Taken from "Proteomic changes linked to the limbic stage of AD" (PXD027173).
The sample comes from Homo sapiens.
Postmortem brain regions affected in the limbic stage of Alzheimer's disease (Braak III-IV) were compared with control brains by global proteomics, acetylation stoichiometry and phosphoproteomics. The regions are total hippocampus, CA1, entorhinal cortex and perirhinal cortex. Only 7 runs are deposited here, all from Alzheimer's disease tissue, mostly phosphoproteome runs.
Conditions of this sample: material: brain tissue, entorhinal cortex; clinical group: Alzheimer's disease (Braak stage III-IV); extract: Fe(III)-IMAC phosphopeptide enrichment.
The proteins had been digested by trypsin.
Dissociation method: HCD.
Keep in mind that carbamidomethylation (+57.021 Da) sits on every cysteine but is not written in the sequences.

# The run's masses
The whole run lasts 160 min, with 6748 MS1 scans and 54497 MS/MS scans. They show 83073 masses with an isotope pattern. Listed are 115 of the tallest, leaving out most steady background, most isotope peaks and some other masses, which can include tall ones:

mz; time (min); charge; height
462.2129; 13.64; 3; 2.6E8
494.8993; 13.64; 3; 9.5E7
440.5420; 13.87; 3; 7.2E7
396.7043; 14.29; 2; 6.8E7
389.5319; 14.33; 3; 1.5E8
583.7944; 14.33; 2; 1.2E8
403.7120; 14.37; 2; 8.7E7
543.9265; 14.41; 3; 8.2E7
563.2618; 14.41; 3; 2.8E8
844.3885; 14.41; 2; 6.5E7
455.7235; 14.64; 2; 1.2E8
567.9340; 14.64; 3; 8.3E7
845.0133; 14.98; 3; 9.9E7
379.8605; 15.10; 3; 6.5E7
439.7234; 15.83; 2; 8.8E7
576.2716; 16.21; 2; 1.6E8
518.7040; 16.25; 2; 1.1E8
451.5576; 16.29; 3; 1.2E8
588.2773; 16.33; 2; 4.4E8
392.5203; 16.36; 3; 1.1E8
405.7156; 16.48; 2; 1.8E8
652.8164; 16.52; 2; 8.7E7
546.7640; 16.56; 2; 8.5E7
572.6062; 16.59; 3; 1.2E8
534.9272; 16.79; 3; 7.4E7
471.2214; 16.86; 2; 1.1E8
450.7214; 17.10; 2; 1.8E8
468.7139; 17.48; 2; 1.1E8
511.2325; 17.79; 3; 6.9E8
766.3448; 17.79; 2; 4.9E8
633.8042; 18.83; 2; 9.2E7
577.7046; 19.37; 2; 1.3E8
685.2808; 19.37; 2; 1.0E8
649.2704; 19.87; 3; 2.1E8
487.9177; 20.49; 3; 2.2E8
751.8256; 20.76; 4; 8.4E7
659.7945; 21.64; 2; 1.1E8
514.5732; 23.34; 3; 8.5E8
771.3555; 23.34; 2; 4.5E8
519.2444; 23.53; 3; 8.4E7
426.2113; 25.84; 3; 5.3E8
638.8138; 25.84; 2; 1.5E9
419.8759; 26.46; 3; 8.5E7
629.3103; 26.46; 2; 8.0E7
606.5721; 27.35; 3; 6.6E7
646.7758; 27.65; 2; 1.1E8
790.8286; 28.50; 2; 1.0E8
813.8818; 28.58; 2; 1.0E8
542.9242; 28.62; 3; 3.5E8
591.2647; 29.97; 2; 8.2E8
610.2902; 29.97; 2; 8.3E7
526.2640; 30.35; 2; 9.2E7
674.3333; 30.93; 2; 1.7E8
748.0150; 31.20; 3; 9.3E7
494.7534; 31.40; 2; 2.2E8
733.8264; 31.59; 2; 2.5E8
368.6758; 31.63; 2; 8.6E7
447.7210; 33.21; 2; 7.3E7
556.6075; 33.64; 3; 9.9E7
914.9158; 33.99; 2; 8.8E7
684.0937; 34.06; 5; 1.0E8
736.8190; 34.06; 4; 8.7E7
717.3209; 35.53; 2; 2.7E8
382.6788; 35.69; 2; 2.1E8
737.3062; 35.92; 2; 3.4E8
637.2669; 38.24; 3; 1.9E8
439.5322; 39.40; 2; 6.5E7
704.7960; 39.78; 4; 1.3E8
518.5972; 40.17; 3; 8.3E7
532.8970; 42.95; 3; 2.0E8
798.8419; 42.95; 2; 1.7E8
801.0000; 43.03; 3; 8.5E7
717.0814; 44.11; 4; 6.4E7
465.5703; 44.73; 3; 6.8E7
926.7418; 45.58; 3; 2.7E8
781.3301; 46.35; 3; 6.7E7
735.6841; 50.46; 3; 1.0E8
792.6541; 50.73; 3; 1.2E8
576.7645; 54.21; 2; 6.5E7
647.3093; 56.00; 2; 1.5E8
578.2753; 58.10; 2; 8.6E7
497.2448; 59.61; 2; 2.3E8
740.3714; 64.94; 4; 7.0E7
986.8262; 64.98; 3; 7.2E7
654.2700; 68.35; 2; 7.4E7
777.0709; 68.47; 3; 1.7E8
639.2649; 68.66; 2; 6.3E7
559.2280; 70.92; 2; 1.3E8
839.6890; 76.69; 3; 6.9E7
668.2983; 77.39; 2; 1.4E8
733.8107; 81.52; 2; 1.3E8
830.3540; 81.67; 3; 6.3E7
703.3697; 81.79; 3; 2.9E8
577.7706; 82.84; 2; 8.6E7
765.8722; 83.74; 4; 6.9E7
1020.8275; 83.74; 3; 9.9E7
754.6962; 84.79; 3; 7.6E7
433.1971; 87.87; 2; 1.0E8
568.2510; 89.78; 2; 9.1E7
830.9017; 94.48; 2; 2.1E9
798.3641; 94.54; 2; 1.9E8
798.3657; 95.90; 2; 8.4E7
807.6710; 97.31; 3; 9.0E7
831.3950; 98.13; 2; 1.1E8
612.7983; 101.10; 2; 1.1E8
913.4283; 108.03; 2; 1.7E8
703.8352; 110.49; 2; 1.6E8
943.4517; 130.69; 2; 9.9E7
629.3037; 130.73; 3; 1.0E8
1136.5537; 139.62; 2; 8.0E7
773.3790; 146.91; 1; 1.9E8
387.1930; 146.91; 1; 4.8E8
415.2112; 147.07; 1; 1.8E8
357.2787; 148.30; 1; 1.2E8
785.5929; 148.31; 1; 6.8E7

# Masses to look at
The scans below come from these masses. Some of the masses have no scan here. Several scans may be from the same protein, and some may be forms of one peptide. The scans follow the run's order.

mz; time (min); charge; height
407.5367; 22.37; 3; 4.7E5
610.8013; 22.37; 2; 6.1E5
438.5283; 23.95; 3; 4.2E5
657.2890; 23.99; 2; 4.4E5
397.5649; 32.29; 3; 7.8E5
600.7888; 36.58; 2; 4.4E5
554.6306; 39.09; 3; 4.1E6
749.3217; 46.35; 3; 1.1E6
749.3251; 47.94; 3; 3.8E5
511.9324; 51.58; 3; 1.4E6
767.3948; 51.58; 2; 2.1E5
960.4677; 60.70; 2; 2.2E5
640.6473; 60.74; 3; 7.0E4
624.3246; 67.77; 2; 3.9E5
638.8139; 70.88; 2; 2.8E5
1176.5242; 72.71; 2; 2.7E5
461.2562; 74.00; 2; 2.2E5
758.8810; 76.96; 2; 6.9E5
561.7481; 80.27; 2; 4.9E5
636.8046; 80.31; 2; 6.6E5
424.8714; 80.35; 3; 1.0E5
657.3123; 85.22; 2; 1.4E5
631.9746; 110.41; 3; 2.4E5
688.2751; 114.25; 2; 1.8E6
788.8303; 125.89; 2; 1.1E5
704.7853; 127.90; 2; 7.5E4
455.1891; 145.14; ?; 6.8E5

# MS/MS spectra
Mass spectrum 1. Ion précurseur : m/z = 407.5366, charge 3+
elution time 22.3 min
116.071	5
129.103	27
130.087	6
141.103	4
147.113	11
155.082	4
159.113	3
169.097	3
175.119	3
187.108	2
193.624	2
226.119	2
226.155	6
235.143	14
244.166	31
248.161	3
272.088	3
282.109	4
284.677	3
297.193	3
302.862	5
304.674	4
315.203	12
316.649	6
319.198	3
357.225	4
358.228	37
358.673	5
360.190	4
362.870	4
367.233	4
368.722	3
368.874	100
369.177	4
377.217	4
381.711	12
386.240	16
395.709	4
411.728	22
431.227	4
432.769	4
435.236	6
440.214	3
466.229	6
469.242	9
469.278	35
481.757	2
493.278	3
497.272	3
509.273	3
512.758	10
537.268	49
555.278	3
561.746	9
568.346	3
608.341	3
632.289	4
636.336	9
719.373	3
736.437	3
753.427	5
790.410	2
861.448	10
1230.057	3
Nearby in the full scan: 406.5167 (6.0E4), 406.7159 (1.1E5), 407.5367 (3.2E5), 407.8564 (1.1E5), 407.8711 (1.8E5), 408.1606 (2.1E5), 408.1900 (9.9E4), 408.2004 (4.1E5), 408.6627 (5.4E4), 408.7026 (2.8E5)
Rank 1: EEKPAVT(+79.97)AAPK (confidence 99%)
Peak assignments: 129.103: y1-H2O | 130.087: y1-NH3 | 147.113: y1 | 193.624: y4++ | 226.155: y2-H2O | 235.143: y5-H3PO4++ | 244.166: y2 | 284.677: y6-H3PO4++ | 297.193: y3-H2O | 315.203: y3 | 368.722: y8-H3PO4++ | 386.240: y4 | 432.769: y9-H3PO4++ | 466.229: b4-H2O | 469.278: y5-H3PO4 | 481.757: y9++ | 537.268: b5-H2O | 555.278: b5 | 568.346: y6-H3PO4 | 636.336: b6-H2O | 736.437: y8-H3PO4

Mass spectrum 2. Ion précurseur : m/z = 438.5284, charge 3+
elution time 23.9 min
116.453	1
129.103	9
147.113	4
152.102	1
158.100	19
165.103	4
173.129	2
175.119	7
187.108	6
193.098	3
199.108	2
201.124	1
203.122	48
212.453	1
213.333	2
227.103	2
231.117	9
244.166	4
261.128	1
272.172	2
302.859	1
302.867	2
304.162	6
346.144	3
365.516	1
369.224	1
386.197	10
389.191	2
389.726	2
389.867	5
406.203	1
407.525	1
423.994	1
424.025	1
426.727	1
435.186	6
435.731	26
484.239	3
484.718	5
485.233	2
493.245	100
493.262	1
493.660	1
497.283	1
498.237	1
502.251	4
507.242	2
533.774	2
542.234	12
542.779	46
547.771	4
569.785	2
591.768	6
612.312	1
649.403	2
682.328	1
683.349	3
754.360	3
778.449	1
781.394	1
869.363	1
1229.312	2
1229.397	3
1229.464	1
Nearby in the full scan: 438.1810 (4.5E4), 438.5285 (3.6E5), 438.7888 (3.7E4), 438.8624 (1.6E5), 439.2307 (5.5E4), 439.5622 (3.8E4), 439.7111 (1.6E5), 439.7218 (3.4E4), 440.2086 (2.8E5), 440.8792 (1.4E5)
Rank 1: MVDVGGQRS(+79.97)ER (confidence 99%)
Peak assignments: 175.119: y1 | 203.122: a2 | 231.117: b2 | 304.162: y2 | 346.144: b3 | 386.197: y7-H3PO4++ | 435.186: y7++ | 435.731: y8-H3PO4++ | 484.718: y8++ | 493.245: y9-H3PO4++ | 542.234: y9++ | 542.779: y10-H3PO4++ | 591.768: y10++ | 869.363: y7

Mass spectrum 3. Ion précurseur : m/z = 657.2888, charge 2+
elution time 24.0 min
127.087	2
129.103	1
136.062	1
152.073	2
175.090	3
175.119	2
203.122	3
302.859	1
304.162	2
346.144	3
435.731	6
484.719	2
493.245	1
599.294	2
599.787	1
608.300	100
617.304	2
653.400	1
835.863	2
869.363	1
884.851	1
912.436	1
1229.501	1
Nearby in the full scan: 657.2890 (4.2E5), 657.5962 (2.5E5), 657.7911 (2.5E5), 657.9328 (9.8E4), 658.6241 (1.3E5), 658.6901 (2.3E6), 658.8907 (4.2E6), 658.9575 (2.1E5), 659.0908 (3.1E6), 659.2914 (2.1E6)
The same neutral mass as scan 2, in a different charge state and at about the same time. Shared peaks include that scan's b3, y1, y2, y7 and y8++.
Rank 1: MVDVGGQRS(+79.97)ER (confidence 99%)
Peak assignments: 175.119: y1 | 203.122: a2 | 304.162: y2 | 346.144: b3 | 435.731: y8-H3PO4++ | 484.719: y8++ | 493.245: y9-H3PO4++ | 608.300: prec-H3PO4++ | 869.363: y7 | 912.436: b9-H3PO4

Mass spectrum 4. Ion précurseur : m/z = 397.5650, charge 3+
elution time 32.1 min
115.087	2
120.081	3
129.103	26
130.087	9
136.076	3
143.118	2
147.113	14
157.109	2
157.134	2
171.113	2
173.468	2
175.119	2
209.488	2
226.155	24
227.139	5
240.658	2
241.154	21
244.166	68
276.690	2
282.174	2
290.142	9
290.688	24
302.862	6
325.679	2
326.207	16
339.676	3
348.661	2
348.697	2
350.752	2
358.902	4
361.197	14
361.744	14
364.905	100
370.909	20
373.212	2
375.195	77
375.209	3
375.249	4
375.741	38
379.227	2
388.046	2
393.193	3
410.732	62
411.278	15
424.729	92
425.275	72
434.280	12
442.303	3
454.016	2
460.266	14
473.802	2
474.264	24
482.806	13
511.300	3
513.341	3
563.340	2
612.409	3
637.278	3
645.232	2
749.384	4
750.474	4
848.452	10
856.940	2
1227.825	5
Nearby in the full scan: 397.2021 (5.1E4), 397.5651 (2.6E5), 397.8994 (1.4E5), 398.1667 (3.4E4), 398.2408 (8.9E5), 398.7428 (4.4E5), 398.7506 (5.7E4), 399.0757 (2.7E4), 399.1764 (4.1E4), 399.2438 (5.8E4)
Rank 1: RRVS(+79.97)VAVVPK (confidence 99%)
Peak assignments: 129.103: y1-H2O | 130.087: y1-NH3 | 143.118: int(VA-CO) | 147.113: y1 | 157.109: b2++ | 171.113: int(VA) | 226.155: y2-H2O | 227.139: y2-NH3 | 241.154: b4-H3PO4++ | 244.166: y2 | 290.142: b4++ | 290.688: b5-H3PO4++ | 326.207: y3-NH3 | 339.676: b5++ | 364.905: prec-H3PO4+++ | 375.195: b6++ | 375.741: b7-H3PO4++ | 424.729: b7++ | 425.275: y4-NH3 | 442.303: y4 | 473.802: b9-H3PO4++ | 474.264: b8++ | 513.341: y5 | 612.409: y6 | 749.384: b6 | 750.474: b7-H3PO4 | 848.452: b7

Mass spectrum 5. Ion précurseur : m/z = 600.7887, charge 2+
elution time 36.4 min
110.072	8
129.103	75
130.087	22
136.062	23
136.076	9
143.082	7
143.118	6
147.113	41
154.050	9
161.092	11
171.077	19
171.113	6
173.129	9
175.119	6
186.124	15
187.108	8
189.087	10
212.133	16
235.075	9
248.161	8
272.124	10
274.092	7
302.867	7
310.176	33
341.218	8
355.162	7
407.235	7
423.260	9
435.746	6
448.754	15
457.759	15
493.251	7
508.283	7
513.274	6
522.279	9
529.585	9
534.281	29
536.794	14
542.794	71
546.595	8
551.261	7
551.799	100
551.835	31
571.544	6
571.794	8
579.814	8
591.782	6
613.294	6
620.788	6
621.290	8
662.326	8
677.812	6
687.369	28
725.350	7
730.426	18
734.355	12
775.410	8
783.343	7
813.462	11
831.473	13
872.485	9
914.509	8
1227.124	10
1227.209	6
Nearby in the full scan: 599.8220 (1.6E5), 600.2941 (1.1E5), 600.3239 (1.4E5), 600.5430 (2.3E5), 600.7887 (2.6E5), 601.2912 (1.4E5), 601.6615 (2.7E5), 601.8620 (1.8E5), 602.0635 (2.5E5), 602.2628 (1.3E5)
Rank 1: STT(+79.97)TGHLIYK (confidence 75%) or STTT(+79.97)GHLIYK (confidence 25%)
Positional isomers that this scan does not fully resolve.
Peak assignments, taking the likeliest candidate: 110.072: imm H | 129.103: y1-H2O | 130.087: y1-NH3 | 136.076: imm Y | 147.113: y1 | 161.092: a2 | 171.077: b2-H2O | 189.087: b2 | 272.124: b3-H3PO4 | 310.176: y2 | 407.235: y7-H2O++ | 423.260: y3 | 457.759: y8-H3PO4++ | 508.283: y9-H3PO4++ | 551.799: prec-H3PO4++ | 591.782: prec-H2O++ | 730.426: y6 | 813.462: y7-H2O | 831.473: y7 | 914.509: y8-H3PO4

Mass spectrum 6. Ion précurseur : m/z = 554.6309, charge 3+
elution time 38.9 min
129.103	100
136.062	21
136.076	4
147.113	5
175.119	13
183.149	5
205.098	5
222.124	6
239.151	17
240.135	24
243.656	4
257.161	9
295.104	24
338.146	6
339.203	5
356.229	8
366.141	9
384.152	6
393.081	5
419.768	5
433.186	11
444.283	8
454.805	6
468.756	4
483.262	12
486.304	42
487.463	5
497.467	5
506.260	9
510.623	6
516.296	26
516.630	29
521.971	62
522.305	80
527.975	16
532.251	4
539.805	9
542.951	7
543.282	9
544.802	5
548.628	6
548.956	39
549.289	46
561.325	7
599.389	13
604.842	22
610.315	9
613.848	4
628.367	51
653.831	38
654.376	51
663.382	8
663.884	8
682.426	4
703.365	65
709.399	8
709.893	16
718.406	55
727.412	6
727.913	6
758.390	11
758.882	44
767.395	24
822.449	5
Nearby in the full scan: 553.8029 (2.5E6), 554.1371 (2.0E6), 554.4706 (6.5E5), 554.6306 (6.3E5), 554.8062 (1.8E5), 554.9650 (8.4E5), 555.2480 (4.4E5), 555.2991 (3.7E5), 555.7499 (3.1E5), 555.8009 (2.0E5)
Rank 1: KQVSGPERT(+79.97)IPITR (confidence 99%)
Peak assignments: 175.119: y1 | 239.151: b2-H2O | 240.135: b2-NH3 | 243.656: y4++ | 257.161: b2 | 295.104: int(T(+79.97)I) | 339.203: b3-NH3 | 356.229: b3 | 419.768: y7-H3PO4++ | 468.756: y7++ | 483.262: b5-NH3 | 486.304: y4 | 521.971: prec-H3PO4+++ | 522.305: prec-H3PO4+++ isotope | 532.251: b9++ | 539.805: b10-H3PO4++ | 548.628: prec-H2O+++ | 548.956: prec-NH3+++ | 549.289: prec-NH3+++ isotope | 561.325: y10-H3PO4++ | 599.389: y5 | 604.842: y11-H3PO4++ | 610.315: y10++ | 653.831: y11++ | 654.376: y12-H3PO4++ | 682.426: y6-H3PO4 | 703.365: y12++ | 718.406: y13-H3PO4++ | 758.390: y13-H2O++ | 758.882: y13-NH3++ | 767.395: y13++

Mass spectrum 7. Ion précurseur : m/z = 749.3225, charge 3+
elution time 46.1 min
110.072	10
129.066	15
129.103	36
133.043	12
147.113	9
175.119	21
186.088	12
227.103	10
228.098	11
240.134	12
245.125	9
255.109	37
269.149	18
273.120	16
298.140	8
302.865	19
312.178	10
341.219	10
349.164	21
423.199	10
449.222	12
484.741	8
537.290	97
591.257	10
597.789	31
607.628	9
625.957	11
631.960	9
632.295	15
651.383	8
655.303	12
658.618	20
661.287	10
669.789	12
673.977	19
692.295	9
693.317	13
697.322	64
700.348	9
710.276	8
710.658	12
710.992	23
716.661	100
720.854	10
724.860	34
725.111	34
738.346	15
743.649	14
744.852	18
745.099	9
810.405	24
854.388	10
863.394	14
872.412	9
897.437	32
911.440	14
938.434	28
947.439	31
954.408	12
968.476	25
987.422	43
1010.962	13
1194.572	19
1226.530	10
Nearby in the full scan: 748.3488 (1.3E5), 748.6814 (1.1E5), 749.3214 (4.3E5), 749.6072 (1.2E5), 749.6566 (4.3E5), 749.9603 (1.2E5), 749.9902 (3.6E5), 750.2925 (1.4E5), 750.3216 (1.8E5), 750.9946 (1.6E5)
Rank 1: AGGSPAS(+79.97)YHGSPEASLCPQHR (confidence 70%) or AGGSPASYHGS(+79.97)PEASLCPQHR (confidence 20%) or AGGS(+79.97)PASYHGSPEASLCPQHR (confidence 5%)
Positional isomers that this scan does not fully resolve.
Peak assignments, taking the likeliest candidate: 110.072: imm H | 129.066: b2 | 133.043: imm C(cam) | 175.119: y1 | 186.088: b3 | 227.103: int(PE) | 245.125: a4 | 255.109: b4-H2O | 269.149: y4++ | 273.120: b4 | 298.140: int(PEA) | 312.178: y2 | 349.164: y5++ | 423.199: b6-H2O | 449.222: y7++ | 484.741: y8++ | 537.290: y4 | 597.789: y10++ | 632.295: y11-H2O++ | 669.789: b15-H3PO4++ | 697.322: y5 | 716.661: prec-H3PO4+++ | 738.346: y13++ | 743.649: prec-NH3+++ | 810.405: y6 | 854.388: y15-H3PO4++ | 897.437: y7 | 938.434: y17-H3PO4++ | 954.408: b11-H3PO4 | 968.476: y8 | 987.422: y17++ | 1194.572: y10

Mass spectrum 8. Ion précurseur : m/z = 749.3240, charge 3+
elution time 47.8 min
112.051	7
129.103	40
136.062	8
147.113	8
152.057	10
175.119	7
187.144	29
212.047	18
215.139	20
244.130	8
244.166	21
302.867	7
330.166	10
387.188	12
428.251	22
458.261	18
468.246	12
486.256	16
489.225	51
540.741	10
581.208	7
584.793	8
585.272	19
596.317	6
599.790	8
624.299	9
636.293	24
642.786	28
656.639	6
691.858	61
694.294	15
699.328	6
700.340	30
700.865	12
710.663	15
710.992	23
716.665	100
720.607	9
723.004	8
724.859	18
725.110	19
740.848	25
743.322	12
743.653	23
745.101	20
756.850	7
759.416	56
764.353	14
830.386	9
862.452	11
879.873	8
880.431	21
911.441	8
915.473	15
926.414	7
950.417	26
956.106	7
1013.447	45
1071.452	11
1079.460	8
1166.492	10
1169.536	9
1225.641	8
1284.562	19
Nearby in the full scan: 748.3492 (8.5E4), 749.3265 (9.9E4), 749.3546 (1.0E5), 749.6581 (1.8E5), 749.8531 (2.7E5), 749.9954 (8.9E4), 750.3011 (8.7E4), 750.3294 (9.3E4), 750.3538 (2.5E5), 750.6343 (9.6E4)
Rank 1: RS(+79.97)EQLKEESEGEQFPGCR (confidence 99%)
Peak assignments: 175.119: y1 | 387.188: int(KEE) | 489.225: y4 | 540.741: b8++ | 581.208: b4 | 596.317: b5-H3PO4 | 599.790: b10-H3PO4++ | 636.293: y5 | 694.294: b5 | 716.665: prec-H3PO4+++ | 743.322: prec-H2O+++ | 743.653: prec-NH3+++ | 756.850: b13-H3PO4++ | 764.353: y6 | 830.386: b14-H3PO4++ | 950.417: y8 | 1079.460: y9 | 1166.492: y10

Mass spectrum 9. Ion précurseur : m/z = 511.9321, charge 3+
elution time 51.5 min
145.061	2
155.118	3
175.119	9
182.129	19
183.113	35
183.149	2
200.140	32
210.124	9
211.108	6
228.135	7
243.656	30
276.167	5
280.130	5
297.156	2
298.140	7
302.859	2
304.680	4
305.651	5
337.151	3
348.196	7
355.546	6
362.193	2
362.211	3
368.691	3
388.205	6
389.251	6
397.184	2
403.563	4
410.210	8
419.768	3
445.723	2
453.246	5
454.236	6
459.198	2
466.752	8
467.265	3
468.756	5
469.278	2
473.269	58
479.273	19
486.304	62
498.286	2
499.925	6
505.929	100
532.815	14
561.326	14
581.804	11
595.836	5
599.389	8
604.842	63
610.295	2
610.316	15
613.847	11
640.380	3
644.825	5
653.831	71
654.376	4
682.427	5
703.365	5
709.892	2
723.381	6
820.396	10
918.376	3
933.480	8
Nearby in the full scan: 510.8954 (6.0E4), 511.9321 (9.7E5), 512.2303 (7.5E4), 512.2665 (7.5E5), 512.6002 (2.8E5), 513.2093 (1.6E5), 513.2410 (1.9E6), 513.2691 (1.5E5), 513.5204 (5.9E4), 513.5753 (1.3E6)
Against scan 6, the neutral mass is about 128.10 Da lighter. The peaks in common include scan 6's y1, y4, y4++, y5, y7++, y10++, y11++ and y12++. Moved by the same mass: that scan's b3 to 228.135 (b2 here).
Rank 1: QVSGPERT(+79.97)IPITR (confidence 99%)
Peak assignments: 145.061: int(SG) | 175.119: y1 | 200.140: a2 | 210.124: b2-H2O | 211.108: b2-NH3 | 228.135: b2 | 243.656: y4++ | 276.167: y2 | 297.156: b3-H2O | 298.140: b3-NH3 | 368.691: b7-H2O++ | 389.251: y3 | 419.768: y7-H3PO4++ | 459.198: b8-H2O++ | 468.756: y7++ | 469.278: y4-NH3 | 479.273: prec-H3PO4+++ | 486.304: y4 | 505.929: prec-H2O+++ | 532.815: y9-H3PO4++ | 561.326: y10-H3PO4++ | 581.804: y9++ | 599.389: y5 | 604.842: y11-H3PO4++ | 610.316: y10++ | 644.825: y11-H2O++ | 653.831: y11++ | 654.376: y12-H3PO4++ | 682.427: y6-H3PO4 | 703.365: y12++ | 918.376: b8-NH3

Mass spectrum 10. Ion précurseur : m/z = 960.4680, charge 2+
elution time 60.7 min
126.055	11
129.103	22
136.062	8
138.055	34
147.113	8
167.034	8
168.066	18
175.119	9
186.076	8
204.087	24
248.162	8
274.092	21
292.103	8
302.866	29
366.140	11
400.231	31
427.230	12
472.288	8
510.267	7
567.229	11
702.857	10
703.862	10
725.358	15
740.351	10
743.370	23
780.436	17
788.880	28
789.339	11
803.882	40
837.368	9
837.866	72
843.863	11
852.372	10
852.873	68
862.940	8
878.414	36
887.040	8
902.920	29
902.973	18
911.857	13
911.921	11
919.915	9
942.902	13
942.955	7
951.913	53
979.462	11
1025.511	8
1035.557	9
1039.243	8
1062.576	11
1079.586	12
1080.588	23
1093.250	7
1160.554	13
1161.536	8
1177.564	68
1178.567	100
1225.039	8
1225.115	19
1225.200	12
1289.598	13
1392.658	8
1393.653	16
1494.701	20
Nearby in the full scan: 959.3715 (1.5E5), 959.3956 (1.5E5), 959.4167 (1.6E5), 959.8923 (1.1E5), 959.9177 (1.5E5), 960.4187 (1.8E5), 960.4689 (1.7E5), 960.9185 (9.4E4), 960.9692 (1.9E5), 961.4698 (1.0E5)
Rank 1: LAGGQTSQPTTPLTS(+79.97)PQR (confidence 90%)
Peak assignments: 175.119: y1 | 400.231: y3 | 427.230: b5 | 510.267: b6-H2O | 567.229: y4 | 725.358: b8-H2O | 743.370: b8 | 780.436: y7-H3PO4 | 878.414: y7 | 979.462: y8 | 1079.586: y10-H3PO4 | 1177.564: y10 | 1392.658: y12

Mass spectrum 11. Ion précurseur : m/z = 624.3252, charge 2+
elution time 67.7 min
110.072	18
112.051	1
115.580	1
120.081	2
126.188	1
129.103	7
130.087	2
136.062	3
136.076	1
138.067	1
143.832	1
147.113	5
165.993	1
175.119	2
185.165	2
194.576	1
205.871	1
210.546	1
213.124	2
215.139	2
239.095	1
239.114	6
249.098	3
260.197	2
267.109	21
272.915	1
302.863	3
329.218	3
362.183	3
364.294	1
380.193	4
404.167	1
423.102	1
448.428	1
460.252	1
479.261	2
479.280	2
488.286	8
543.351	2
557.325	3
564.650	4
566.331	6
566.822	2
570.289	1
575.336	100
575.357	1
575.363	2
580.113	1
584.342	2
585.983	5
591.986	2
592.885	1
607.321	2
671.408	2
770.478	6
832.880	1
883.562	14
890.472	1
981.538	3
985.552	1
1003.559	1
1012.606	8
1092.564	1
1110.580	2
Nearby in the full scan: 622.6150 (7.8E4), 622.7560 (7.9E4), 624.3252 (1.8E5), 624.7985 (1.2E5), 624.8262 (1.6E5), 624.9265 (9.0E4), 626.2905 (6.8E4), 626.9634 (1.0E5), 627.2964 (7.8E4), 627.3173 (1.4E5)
Rank 1: HEIVQTLS(+79.97)LK (confidence 70%) or HEIVQT(+79.97)LSLK (confidence 25%)
Positional isomers that this scan does not fully resolve.
Peak assignments, taking the likeliest candidate: 110.072: imm H | 129.103: y1-H2O | 130.087: y1-NH3 | 147.113: y1 | 215.139: int(TL) | 239.114: a2 | 249.098: b2-H2O | 260.197: y2 | 267.109: b2 | 329.218: y3-H3PO4 | 362.183: b3-H2O | 380.193: b3 | 479.261: b4 | 543.351: y5-H3PO4 | 575.336: prec-H3PO4++ | 607.321: b5 | 671.408: y6-H3PO4 | 770.478: y7-H3PO4 | 883.562: y8-H3PO4 | 890.472: b8-H3PO4 | 981.538: y8 | 1003.559: b9-H3PO4 | 1012.606: y9-H3PO4 | 1092.564: y9-H2O | 1110.580: y9

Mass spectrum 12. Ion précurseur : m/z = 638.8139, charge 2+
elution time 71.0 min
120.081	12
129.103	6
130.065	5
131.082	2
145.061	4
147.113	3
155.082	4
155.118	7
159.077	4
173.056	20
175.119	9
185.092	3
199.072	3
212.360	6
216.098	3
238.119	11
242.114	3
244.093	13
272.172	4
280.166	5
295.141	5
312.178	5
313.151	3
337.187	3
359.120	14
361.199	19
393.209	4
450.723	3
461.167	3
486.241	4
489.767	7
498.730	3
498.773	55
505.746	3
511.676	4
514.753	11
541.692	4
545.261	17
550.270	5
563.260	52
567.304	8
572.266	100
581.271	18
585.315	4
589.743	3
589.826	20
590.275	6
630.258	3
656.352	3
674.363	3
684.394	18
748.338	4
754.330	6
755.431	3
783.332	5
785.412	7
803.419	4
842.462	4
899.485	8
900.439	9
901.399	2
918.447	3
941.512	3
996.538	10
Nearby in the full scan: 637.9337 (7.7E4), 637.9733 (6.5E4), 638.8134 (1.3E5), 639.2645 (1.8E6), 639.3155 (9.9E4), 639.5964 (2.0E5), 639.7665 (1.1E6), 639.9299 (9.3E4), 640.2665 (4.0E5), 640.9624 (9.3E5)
Rank 1: S(+79.97)LPGSAPPLTEK (confidence 99%)
Peak assignments: 129.103: y1-H2O | 147.113: y1 | 216.098: int(GSA) | 242.114: int(PGS) | 280.166: b3-H3PO4 | 313.151: int(PGSA) | 337.187: b4-H3PO4 | 489.767: y10-H2O++ | 498.773: y10++ | 589.826: prec-H3PO4++ | 684.394: y6 | 755.431: y7 | 842.462: y8 | 899.485: y9 | 996.538: y10

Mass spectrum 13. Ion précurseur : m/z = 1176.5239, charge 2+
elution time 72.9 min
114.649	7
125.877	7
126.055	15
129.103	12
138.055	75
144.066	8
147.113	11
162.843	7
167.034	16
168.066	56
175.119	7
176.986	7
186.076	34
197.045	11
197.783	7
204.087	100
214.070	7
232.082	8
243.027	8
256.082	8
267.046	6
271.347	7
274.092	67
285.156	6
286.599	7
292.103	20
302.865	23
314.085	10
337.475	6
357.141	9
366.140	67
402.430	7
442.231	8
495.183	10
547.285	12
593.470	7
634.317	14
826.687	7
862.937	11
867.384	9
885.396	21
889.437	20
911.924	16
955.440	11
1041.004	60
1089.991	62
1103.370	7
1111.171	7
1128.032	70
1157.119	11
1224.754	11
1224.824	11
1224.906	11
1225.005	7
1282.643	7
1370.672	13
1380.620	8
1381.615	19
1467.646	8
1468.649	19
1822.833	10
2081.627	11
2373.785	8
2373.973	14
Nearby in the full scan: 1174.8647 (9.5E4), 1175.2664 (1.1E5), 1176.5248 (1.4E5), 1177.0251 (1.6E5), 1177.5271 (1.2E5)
Rank 1: SSPGDSPSAVSPNLS(+79.97)PSASPTSSR (confidence 90%)
Peak assignments: 175.119: y1 | 547.285: y5 | 634.317: y6 | 867.384: b10-H2O | 885.396: b10 | 889.437: y9 | 1282.643: y13-H3PO4 | 1380.620: y13 | 1467.646: y14

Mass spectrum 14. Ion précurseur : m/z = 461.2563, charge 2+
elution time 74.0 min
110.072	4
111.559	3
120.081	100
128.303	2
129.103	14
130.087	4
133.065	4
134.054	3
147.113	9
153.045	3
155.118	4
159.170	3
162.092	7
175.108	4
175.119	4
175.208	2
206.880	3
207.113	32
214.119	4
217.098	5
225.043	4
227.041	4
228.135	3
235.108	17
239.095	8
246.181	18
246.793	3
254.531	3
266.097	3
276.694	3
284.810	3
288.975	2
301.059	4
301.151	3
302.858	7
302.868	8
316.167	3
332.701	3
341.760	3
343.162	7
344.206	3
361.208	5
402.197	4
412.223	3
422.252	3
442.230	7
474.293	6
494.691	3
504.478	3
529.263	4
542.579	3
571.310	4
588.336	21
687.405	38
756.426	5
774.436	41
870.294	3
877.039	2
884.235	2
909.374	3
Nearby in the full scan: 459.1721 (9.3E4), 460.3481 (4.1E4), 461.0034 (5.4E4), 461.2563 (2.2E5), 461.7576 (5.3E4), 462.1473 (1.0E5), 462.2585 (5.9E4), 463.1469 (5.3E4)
Rank 1: FSVNLDVK (confidence 99%)
Peak assignments: 120.081: imm F | 129.103: y1-H2O | 130.087: y1-NH3 | 147.113: y1 | 207.113: a2 | 214.119: int(VN) | 217.098: b2-H2O | 228.135: int(NL) | 235.108: b2 | 246.181: y2 | 301.151: int(SVN) | 316.167: b3-H2O | 343.162: int(NLD) | 344.206: y6++ | 361.208: y3 | 442.230: int(VNLD) | 474.293: y4 | 571.310: y5-NH3 | 588.336: y5 | 687.405: y6 | 756.426: y7-H2O | 774.436: y7

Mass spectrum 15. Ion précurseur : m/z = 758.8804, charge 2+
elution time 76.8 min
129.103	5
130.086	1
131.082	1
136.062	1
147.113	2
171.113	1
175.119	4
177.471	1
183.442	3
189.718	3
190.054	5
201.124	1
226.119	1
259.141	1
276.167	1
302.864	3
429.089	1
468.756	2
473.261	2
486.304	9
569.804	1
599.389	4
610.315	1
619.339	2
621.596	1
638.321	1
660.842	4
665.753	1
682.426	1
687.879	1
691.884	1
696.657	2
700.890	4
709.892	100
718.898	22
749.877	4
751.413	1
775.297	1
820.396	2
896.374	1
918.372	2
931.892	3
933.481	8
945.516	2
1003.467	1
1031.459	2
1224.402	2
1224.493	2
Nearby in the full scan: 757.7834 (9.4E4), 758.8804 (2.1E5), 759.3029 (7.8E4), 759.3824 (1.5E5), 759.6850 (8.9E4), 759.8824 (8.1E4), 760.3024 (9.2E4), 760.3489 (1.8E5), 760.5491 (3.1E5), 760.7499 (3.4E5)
Relative to scan 9, the neutral mass is about 17.03 Da lighter. Recurring here: that scan's y1, y2, y4, y5, y7++ and y10++.
Rank 1: (-17.03)-QVSGPERT(+79.97)IPITR (confidence 98%)
Peak assignments: 175.119: y1 | 259.141: y2-NH3 | 276.167: y2 | 468.756: y7++ | 486.304: y4 | 599.389: y5 | 610.315: y10++ | 682.426: y6-H3PO4 | 709.892: prec-H3PO4++ | 749.877: prec-H2O++ | 820.396: b8-H3PO4 | 918.372: b8 | 933.481: b9-H3PO4 | 1003.467: a9 | 1031.459: b9

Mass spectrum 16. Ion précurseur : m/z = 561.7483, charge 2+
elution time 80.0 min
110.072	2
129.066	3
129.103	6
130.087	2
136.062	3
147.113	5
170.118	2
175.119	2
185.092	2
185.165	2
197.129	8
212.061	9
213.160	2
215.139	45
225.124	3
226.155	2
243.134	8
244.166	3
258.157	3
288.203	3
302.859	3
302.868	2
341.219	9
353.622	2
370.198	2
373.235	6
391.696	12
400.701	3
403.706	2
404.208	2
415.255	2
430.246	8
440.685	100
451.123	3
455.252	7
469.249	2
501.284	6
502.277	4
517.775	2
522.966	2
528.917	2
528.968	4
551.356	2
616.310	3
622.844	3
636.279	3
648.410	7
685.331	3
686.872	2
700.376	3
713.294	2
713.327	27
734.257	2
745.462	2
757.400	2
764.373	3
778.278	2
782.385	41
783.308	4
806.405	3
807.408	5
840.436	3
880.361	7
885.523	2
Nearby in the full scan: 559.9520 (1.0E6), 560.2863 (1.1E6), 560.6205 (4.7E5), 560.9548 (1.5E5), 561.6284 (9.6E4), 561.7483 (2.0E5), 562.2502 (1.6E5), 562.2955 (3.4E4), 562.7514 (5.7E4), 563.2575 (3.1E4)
Rank 1: EIPS(+79.97)DAPWK (confidence 98%)
Peak assignments: 129.103: y1-H2O | 130.087: y1-NH3 | 147.113: y1 | 215.139: a2 | 225.124: b2-H2O | 243.134: b2 | 391.696: y7-H3PO4++ | 430.246: y3 | 440.685: y7++ | 451.123: int(PS(+79.97)DA) | 501.284: y4 | 616.310: y5 | 685.331: y6-H3PO4 | 734.257: int(PS(+79.97)DAPW) | 782.385: y7-H3PO4 | 783.308: y6 | 880.361: y7

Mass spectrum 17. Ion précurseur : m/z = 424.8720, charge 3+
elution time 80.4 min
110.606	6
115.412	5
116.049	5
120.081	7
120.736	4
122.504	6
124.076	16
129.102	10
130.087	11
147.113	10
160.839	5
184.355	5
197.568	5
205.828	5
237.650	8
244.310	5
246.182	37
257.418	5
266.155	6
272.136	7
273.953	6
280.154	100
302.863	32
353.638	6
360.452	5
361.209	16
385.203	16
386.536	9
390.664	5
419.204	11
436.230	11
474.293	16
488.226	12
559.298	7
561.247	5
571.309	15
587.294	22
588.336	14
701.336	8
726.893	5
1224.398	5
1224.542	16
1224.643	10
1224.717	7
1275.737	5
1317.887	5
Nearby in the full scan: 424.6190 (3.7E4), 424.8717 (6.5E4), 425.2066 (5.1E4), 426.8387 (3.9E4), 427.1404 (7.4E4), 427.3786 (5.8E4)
Compared with scan 14, this peptide measures about 351.10 Da heavier. Recurring here: scan 14's y1, y2, y3, y4 and y5.
Rank 1: DRFS(+79.97)VNLDVK (confidence 99%)
Peak assignments: 120.081: imm F | 129.102: y1-H2O | 130.087: y1-NH3 | 147.113: y1 | 237.650: y4++ | 246.182: y2 | 272.136: b2 | 361.209: y3 | 419.204: b3 | 474.293: y4 | 488.226: b4-H3PO4 | 571.309: y5-NH3 | 587.294: b5-H3PO4 | 588.336: y5 | 701.336: b6-H3PO4

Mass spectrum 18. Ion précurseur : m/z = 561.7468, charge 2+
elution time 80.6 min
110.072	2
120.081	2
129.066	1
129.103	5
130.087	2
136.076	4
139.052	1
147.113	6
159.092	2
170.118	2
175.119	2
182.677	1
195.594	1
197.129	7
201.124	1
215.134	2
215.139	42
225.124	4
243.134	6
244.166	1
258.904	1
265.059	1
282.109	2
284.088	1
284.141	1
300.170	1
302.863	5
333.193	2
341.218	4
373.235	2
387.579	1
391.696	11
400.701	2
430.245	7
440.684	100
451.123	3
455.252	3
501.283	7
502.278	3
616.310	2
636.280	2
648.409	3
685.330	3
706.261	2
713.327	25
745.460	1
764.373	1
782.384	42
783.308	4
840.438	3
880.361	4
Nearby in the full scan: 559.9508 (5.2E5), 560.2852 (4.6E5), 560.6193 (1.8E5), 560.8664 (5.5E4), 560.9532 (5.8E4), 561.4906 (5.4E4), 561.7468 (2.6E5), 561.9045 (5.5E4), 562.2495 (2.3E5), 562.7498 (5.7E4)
Same precursor as scan 16. The peaks in common include that scan's b2, y1, y3, y4, y5, y6, y7 and y7++.
Rank 1: EIPS(+79.97)DAPWK (confidence 99%)
Peak assignments: 129.103: y1-H2O | 130.087: y1-NH3 | 147.113: y1 | 159.092: imm W | 215.139: a2 | 225.124: b2-H2O | 243.134: b2 | 265.059: int(PS(+79.97)) | 284.141: int(PW) | 333.193: y2 | 391.696: y7-H3PO4++ | 430.245: y3 | 440.684: y7++ | 451.123: int(PS(+79.97)DA) | 501.283: y4 | 616.310: y5 | 685.330: y6-H3PO4 | 782.384: y7-H3PO4 | 783.308: y6 | 880.361: y7

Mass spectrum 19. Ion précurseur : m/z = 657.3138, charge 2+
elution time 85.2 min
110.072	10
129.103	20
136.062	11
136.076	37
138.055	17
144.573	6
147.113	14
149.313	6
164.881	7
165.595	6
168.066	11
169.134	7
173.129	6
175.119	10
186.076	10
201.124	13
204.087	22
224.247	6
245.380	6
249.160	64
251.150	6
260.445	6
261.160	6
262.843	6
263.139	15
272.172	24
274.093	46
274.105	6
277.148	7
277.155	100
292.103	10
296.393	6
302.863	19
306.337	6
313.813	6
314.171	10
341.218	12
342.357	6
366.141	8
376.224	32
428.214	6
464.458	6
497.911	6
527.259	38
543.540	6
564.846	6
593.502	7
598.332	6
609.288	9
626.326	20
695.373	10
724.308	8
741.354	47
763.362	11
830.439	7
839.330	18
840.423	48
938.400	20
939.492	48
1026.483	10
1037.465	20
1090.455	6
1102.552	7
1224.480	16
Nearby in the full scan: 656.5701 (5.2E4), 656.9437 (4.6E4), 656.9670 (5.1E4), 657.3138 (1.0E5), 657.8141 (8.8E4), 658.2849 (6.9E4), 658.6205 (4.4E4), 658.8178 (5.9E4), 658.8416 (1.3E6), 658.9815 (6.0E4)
Rank 1: IYVVDVGS(+79.97)EPR (confidence 99%)
Peak assignments: 136.076: imm Y | 175.119: y1 | 249.160: a2 | 263.139: int(YV) | 272.172: y2 | 277.155: b2 | 314.171: int(VVD) | 376.224: b3 | 527.259: y5-H3PO4 | 626.326: y6-H3PO4 | 724.308: y6 | 741.354: y7-H3PO4 | 839.330: y7 | 840.423: y8-H3PO4 | 938.400: y8 | 939.492: y9-H3PO4 | 1037.465: y9 | 1102.552: y10-H3PO4

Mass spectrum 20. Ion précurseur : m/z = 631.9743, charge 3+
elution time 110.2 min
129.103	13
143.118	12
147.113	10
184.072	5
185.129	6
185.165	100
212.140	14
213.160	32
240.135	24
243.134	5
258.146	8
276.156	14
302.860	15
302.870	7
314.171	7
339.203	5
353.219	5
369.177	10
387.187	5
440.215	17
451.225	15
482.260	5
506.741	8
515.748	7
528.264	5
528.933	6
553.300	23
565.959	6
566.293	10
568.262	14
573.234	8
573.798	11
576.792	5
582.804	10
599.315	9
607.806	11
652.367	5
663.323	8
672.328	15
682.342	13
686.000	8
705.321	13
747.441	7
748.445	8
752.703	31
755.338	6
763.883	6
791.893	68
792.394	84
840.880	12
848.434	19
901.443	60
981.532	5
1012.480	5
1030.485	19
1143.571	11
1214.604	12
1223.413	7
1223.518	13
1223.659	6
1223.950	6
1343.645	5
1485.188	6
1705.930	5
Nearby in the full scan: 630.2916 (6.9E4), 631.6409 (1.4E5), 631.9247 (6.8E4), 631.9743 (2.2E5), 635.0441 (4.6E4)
Rank 1: VLGS(+79.97)LEALEPVHYEEK selected as M+1 (confidence 99%)
Peak assignments: 129.103: y1-H2O | 147.113: y1 | 185.129: int(AL) | 185.165: a2 | 213.160: b2 | 243.134: int(LE) | 258.146: y2-H2O | 276.156: y2 | 314.171: int(LEA) | 339.203: b4-H3PO4 | 387.187: y3-H2O | 451.225: y7++ | 506.741: y8-H2O++ | 515.748: y8++ | 568.262: y4 | 607.806: y10++ | 652.367: b7-H3PO4 | 663.323: b12++ | 672.328: y11++ | 705.321: y5 | 755.338: int(PVHYEE) | 791.893: y14-H3PO4++ | 792.394: y14-H3PO4++ isotope | 840.880: y14++ | 848.434: y15-H3PO4++ | 901.443: y7 | 1012.480: y8-H2O | 1030.485: y8 | 1143.571: y9 | 1214.604: y10 | 1343.645: y11

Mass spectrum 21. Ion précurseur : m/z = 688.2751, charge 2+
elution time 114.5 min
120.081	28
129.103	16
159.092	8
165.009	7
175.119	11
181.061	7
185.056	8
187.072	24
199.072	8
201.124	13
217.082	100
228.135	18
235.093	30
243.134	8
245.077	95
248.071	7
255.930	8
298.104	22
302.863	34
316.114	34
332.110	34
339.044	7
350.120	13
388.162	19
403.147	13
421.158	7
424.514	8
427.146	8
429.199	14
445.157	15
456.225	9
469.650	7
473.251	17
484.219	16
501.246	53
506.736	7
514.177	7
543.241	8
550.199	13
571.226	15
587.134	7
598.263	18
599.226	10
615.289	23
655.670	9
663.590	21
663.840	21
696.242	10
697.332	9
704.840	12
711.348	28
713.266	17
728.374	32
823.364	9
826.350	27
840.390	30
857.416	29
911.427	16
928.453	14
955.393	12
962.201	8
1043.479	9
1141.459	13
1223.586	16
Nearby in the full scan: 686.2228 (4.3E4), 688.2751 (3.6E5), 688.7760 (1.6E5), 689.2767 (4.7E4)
Rank 1: FGS(+79.97)NINLEADES (confidence 99%)
Peak assignments: 120.081: imm F | 187.072: int(AD) | 217.082: y2-H2O | 228.135: int(NI) | 235.093: y2 | 243.134: int(LE) | 245.077: int(DE) | 298.104: int(EAD-H2O) | 316.114: int(EAD) | 332.110: y3-H2O | 350.120: y3 | 388.162: b4-H3PO4 | 403.147: y4-H2O | 421.158: y4 | 429.199: int(LEAD) | 445.157: int(EADE) | 501.246: b5-H3PO4 | 550.199: y5 | 571.226: a5 | 599.226: b5 | 615.289: b6-H3PO4 | 696.242: b6-NH3 | 713.266: b6 | 728.374: b7-H3PO4 | 826.350: b7 | 857.416: b8-H3PO4 | 928.453: b9-H3PO4 | 955.393: b8 | 1043.479: b10-H3PO4 | 1141.459: b10

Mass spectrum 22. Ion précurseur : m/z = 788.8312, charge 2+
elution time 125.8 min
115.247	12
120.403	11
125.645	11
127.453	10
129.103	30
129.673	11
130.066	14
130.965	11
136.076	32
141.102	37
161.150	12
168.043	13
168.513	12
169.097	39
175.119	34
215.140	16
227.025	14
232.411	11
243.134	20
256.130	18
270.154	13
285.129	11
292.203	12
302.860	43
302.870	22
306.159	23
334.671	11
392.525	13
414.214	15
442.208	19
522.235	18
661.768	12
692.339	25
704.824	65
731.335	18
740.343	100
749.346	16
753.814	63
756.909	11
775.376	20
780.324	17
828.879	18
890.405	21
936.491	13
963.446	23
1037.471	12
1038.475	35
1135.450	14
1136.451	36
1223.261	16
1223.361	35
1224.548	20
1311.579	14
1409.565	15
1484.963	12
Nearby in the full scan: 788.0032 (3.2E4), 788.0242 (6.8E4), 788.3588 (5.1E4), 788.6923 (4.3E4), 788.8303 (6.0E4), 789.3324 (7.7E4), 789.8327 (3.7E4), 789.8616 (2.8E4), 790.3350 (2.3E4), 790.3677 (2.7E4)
Rank 1: APSWFDT(+79.97)GLSEMR (confidence 99%)
Peak assignments: 141.102: a2 | 169.097: b2 | 175.119: y1 | 256.130: b3 | 306.159: y2 | 414.214: a4 | 442.208: b4 | 522.235: y4 | 692.339: y6 | 775.376: y7-H3PO4 | 890.405: y8-H3PO4 | 1037.471: y9-H3PO4 | 1135.450: y9

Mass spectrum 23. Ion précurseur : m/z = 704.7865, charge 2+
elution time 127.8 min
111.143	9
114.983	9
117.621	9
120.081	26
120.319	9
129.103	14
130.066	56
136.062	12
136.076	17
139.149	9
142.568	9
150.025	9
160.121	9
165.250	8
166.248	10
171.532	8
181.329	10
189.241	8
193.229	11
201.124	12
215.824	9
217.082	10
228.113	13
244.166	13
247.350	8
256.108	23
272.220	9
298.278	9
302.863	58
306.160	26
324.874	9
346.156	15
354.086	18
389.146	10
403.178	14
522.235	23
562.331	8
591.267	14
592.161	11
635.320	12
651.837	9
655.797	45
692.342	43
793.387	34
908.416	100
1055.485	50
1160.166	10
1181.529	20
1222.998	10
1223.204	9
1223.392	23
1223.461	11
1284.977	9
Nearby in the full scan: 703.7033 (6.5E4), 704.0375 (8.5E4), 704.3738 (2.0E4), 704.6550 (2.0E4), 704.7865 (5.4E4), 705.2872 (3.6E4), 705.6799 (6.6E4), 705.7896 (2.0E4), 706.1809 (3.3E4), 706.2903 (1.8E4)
Relative to scan 22, the neutral mass is about 168.09 Da lighter. The peaks in common include scan 22's y2, y4 and y6.
Rank 1: S(+79.97)WFDTGLSEMR (confidence 99%)
Peak assignments: 120.081: imm F | 201.124: int(LS) | 217.082: int(DT) | 256.108: b2-H3PO4 | 306.160: y2 | 354.086: b2 | 403.178: b3-H3PO4 | 522.235: y4 | 635.320: y5 | 655.797: prec-H3PO4++ | 692.342: y6 | 793.387: y7 | 908.416: y8 | 1055.485: y9

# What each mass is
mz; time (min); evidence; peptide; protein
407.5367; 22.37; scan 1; EEKPAVT(+79.97)AAPK; CRYAB
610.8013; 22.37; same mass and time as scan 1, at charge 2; EEKPAVT(+79.97)AAPK; CRYAB
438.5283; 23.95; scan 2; MVDVGGQRS(+79.97)ER; GNA13 (or a close relative)
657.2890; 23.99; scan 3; MVDVGGQRS(+79.97)ER; GNA13 (or a close relative)
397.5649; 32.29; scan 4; RRVS(+79.97)VAVVPK; IRAG1
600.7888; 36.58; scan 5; STT(+79.97)TGHLIYK (site uncertain); EEF1A1 (or a close relative)
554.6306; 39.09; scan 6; KQVSGPERT(+79.97)IPITR; CRYAB
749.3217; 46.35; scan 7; AGGSPAS(+79.97)YHGSPEASLCPQHR (site uncertain); EPN2
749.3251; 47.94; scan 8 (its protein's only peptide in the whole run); RS(+79.97)EQLKEESEGEQFPGCR; SPON1 (rests on one peptide)
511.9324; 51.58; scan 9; QVSGPERT(+79.97)IPITR; CRYAB
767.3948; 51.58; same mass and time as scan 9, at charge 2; QVSGPERT(+79.97)IPITR; CRYAB
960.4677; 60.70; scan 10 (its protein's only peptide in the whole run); LAGGQTSQPTTPLTS(+79.97)PQR; UBE4B (rests on one peptide)
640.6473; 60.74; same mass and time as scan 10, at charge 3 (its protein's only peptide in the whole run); LAGGQTSQPTTPLTS(+79.97)PQR; UBE4B (rests on one peptide)
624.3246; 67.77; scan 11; HEIVQTLS(+79.97)LK (site uncertain); SELENBP1
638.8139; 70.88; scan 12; S(+79.97)LPGSAPPLTEK; IRAG1
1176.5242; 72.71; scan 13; SSPGDSPSAVSPNLS(+79.97)PSASPTSSR; IRAG1
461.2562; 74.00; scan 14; FSVNLDVK; CRYAB
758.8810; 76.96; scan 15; (-17.03)-QVSGPERT(+79.97)IPITR; CRYAB
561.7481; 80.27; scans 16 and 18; EIPS(+79.97)DAPWK; MAOB
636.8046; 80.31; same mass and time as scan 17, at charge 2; DRFS(+79.97)VNLDVK; CRYAB
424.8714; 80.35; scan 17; DRFS(+79.97)VNLDVK; CRYAB
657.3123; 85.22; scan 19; IYVVDVGS(+79.97)EPR; SELENBP1
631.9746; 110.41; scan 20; VLGS(+79.97)LEALEPVHYEEK selected as M+1; MAOB
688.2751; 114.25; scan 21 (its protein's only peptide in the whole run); FGS(+79.97)NINLEADES; PFDN4 (rests on one peptide)
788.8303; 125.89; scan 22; APSWFDT(+79.97)GLSEMR; CRYAB
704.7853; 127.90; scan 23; S(+79.97)WFDTGLSEMR; CRYAB
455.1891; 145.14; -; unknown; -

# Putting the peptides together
- Scans 1, 6, 9, 14, 15, 17, 22 and 23: 7 peptides of Alpha-crystallin B chain (CRYAB, P02511). These scans cover residues 57-69, 73-82 and 150-174 of its 175 residues.
- Scans 4, 12 and 13: 3 peptides of Inositol 1,4,5-triphosphate receptor associated 1 (IRAG1, Q9Y6F6). These scans cover residues 175-198, 512-523 and 686-695 of its 904 residues.
- Scans 11 and 19: 2 peptides of Methanethiol oxidase (SELENBP1, Q13228). These scans cover residues 104-114 and 236-245 of its 472 residues.
- Scans 16, 18 and 20: 2 peptides of Amine oxidase [flavin-containing] B (MAOB, P27338). These scans cover residues 128-136 and 371-386 of its 520 residues.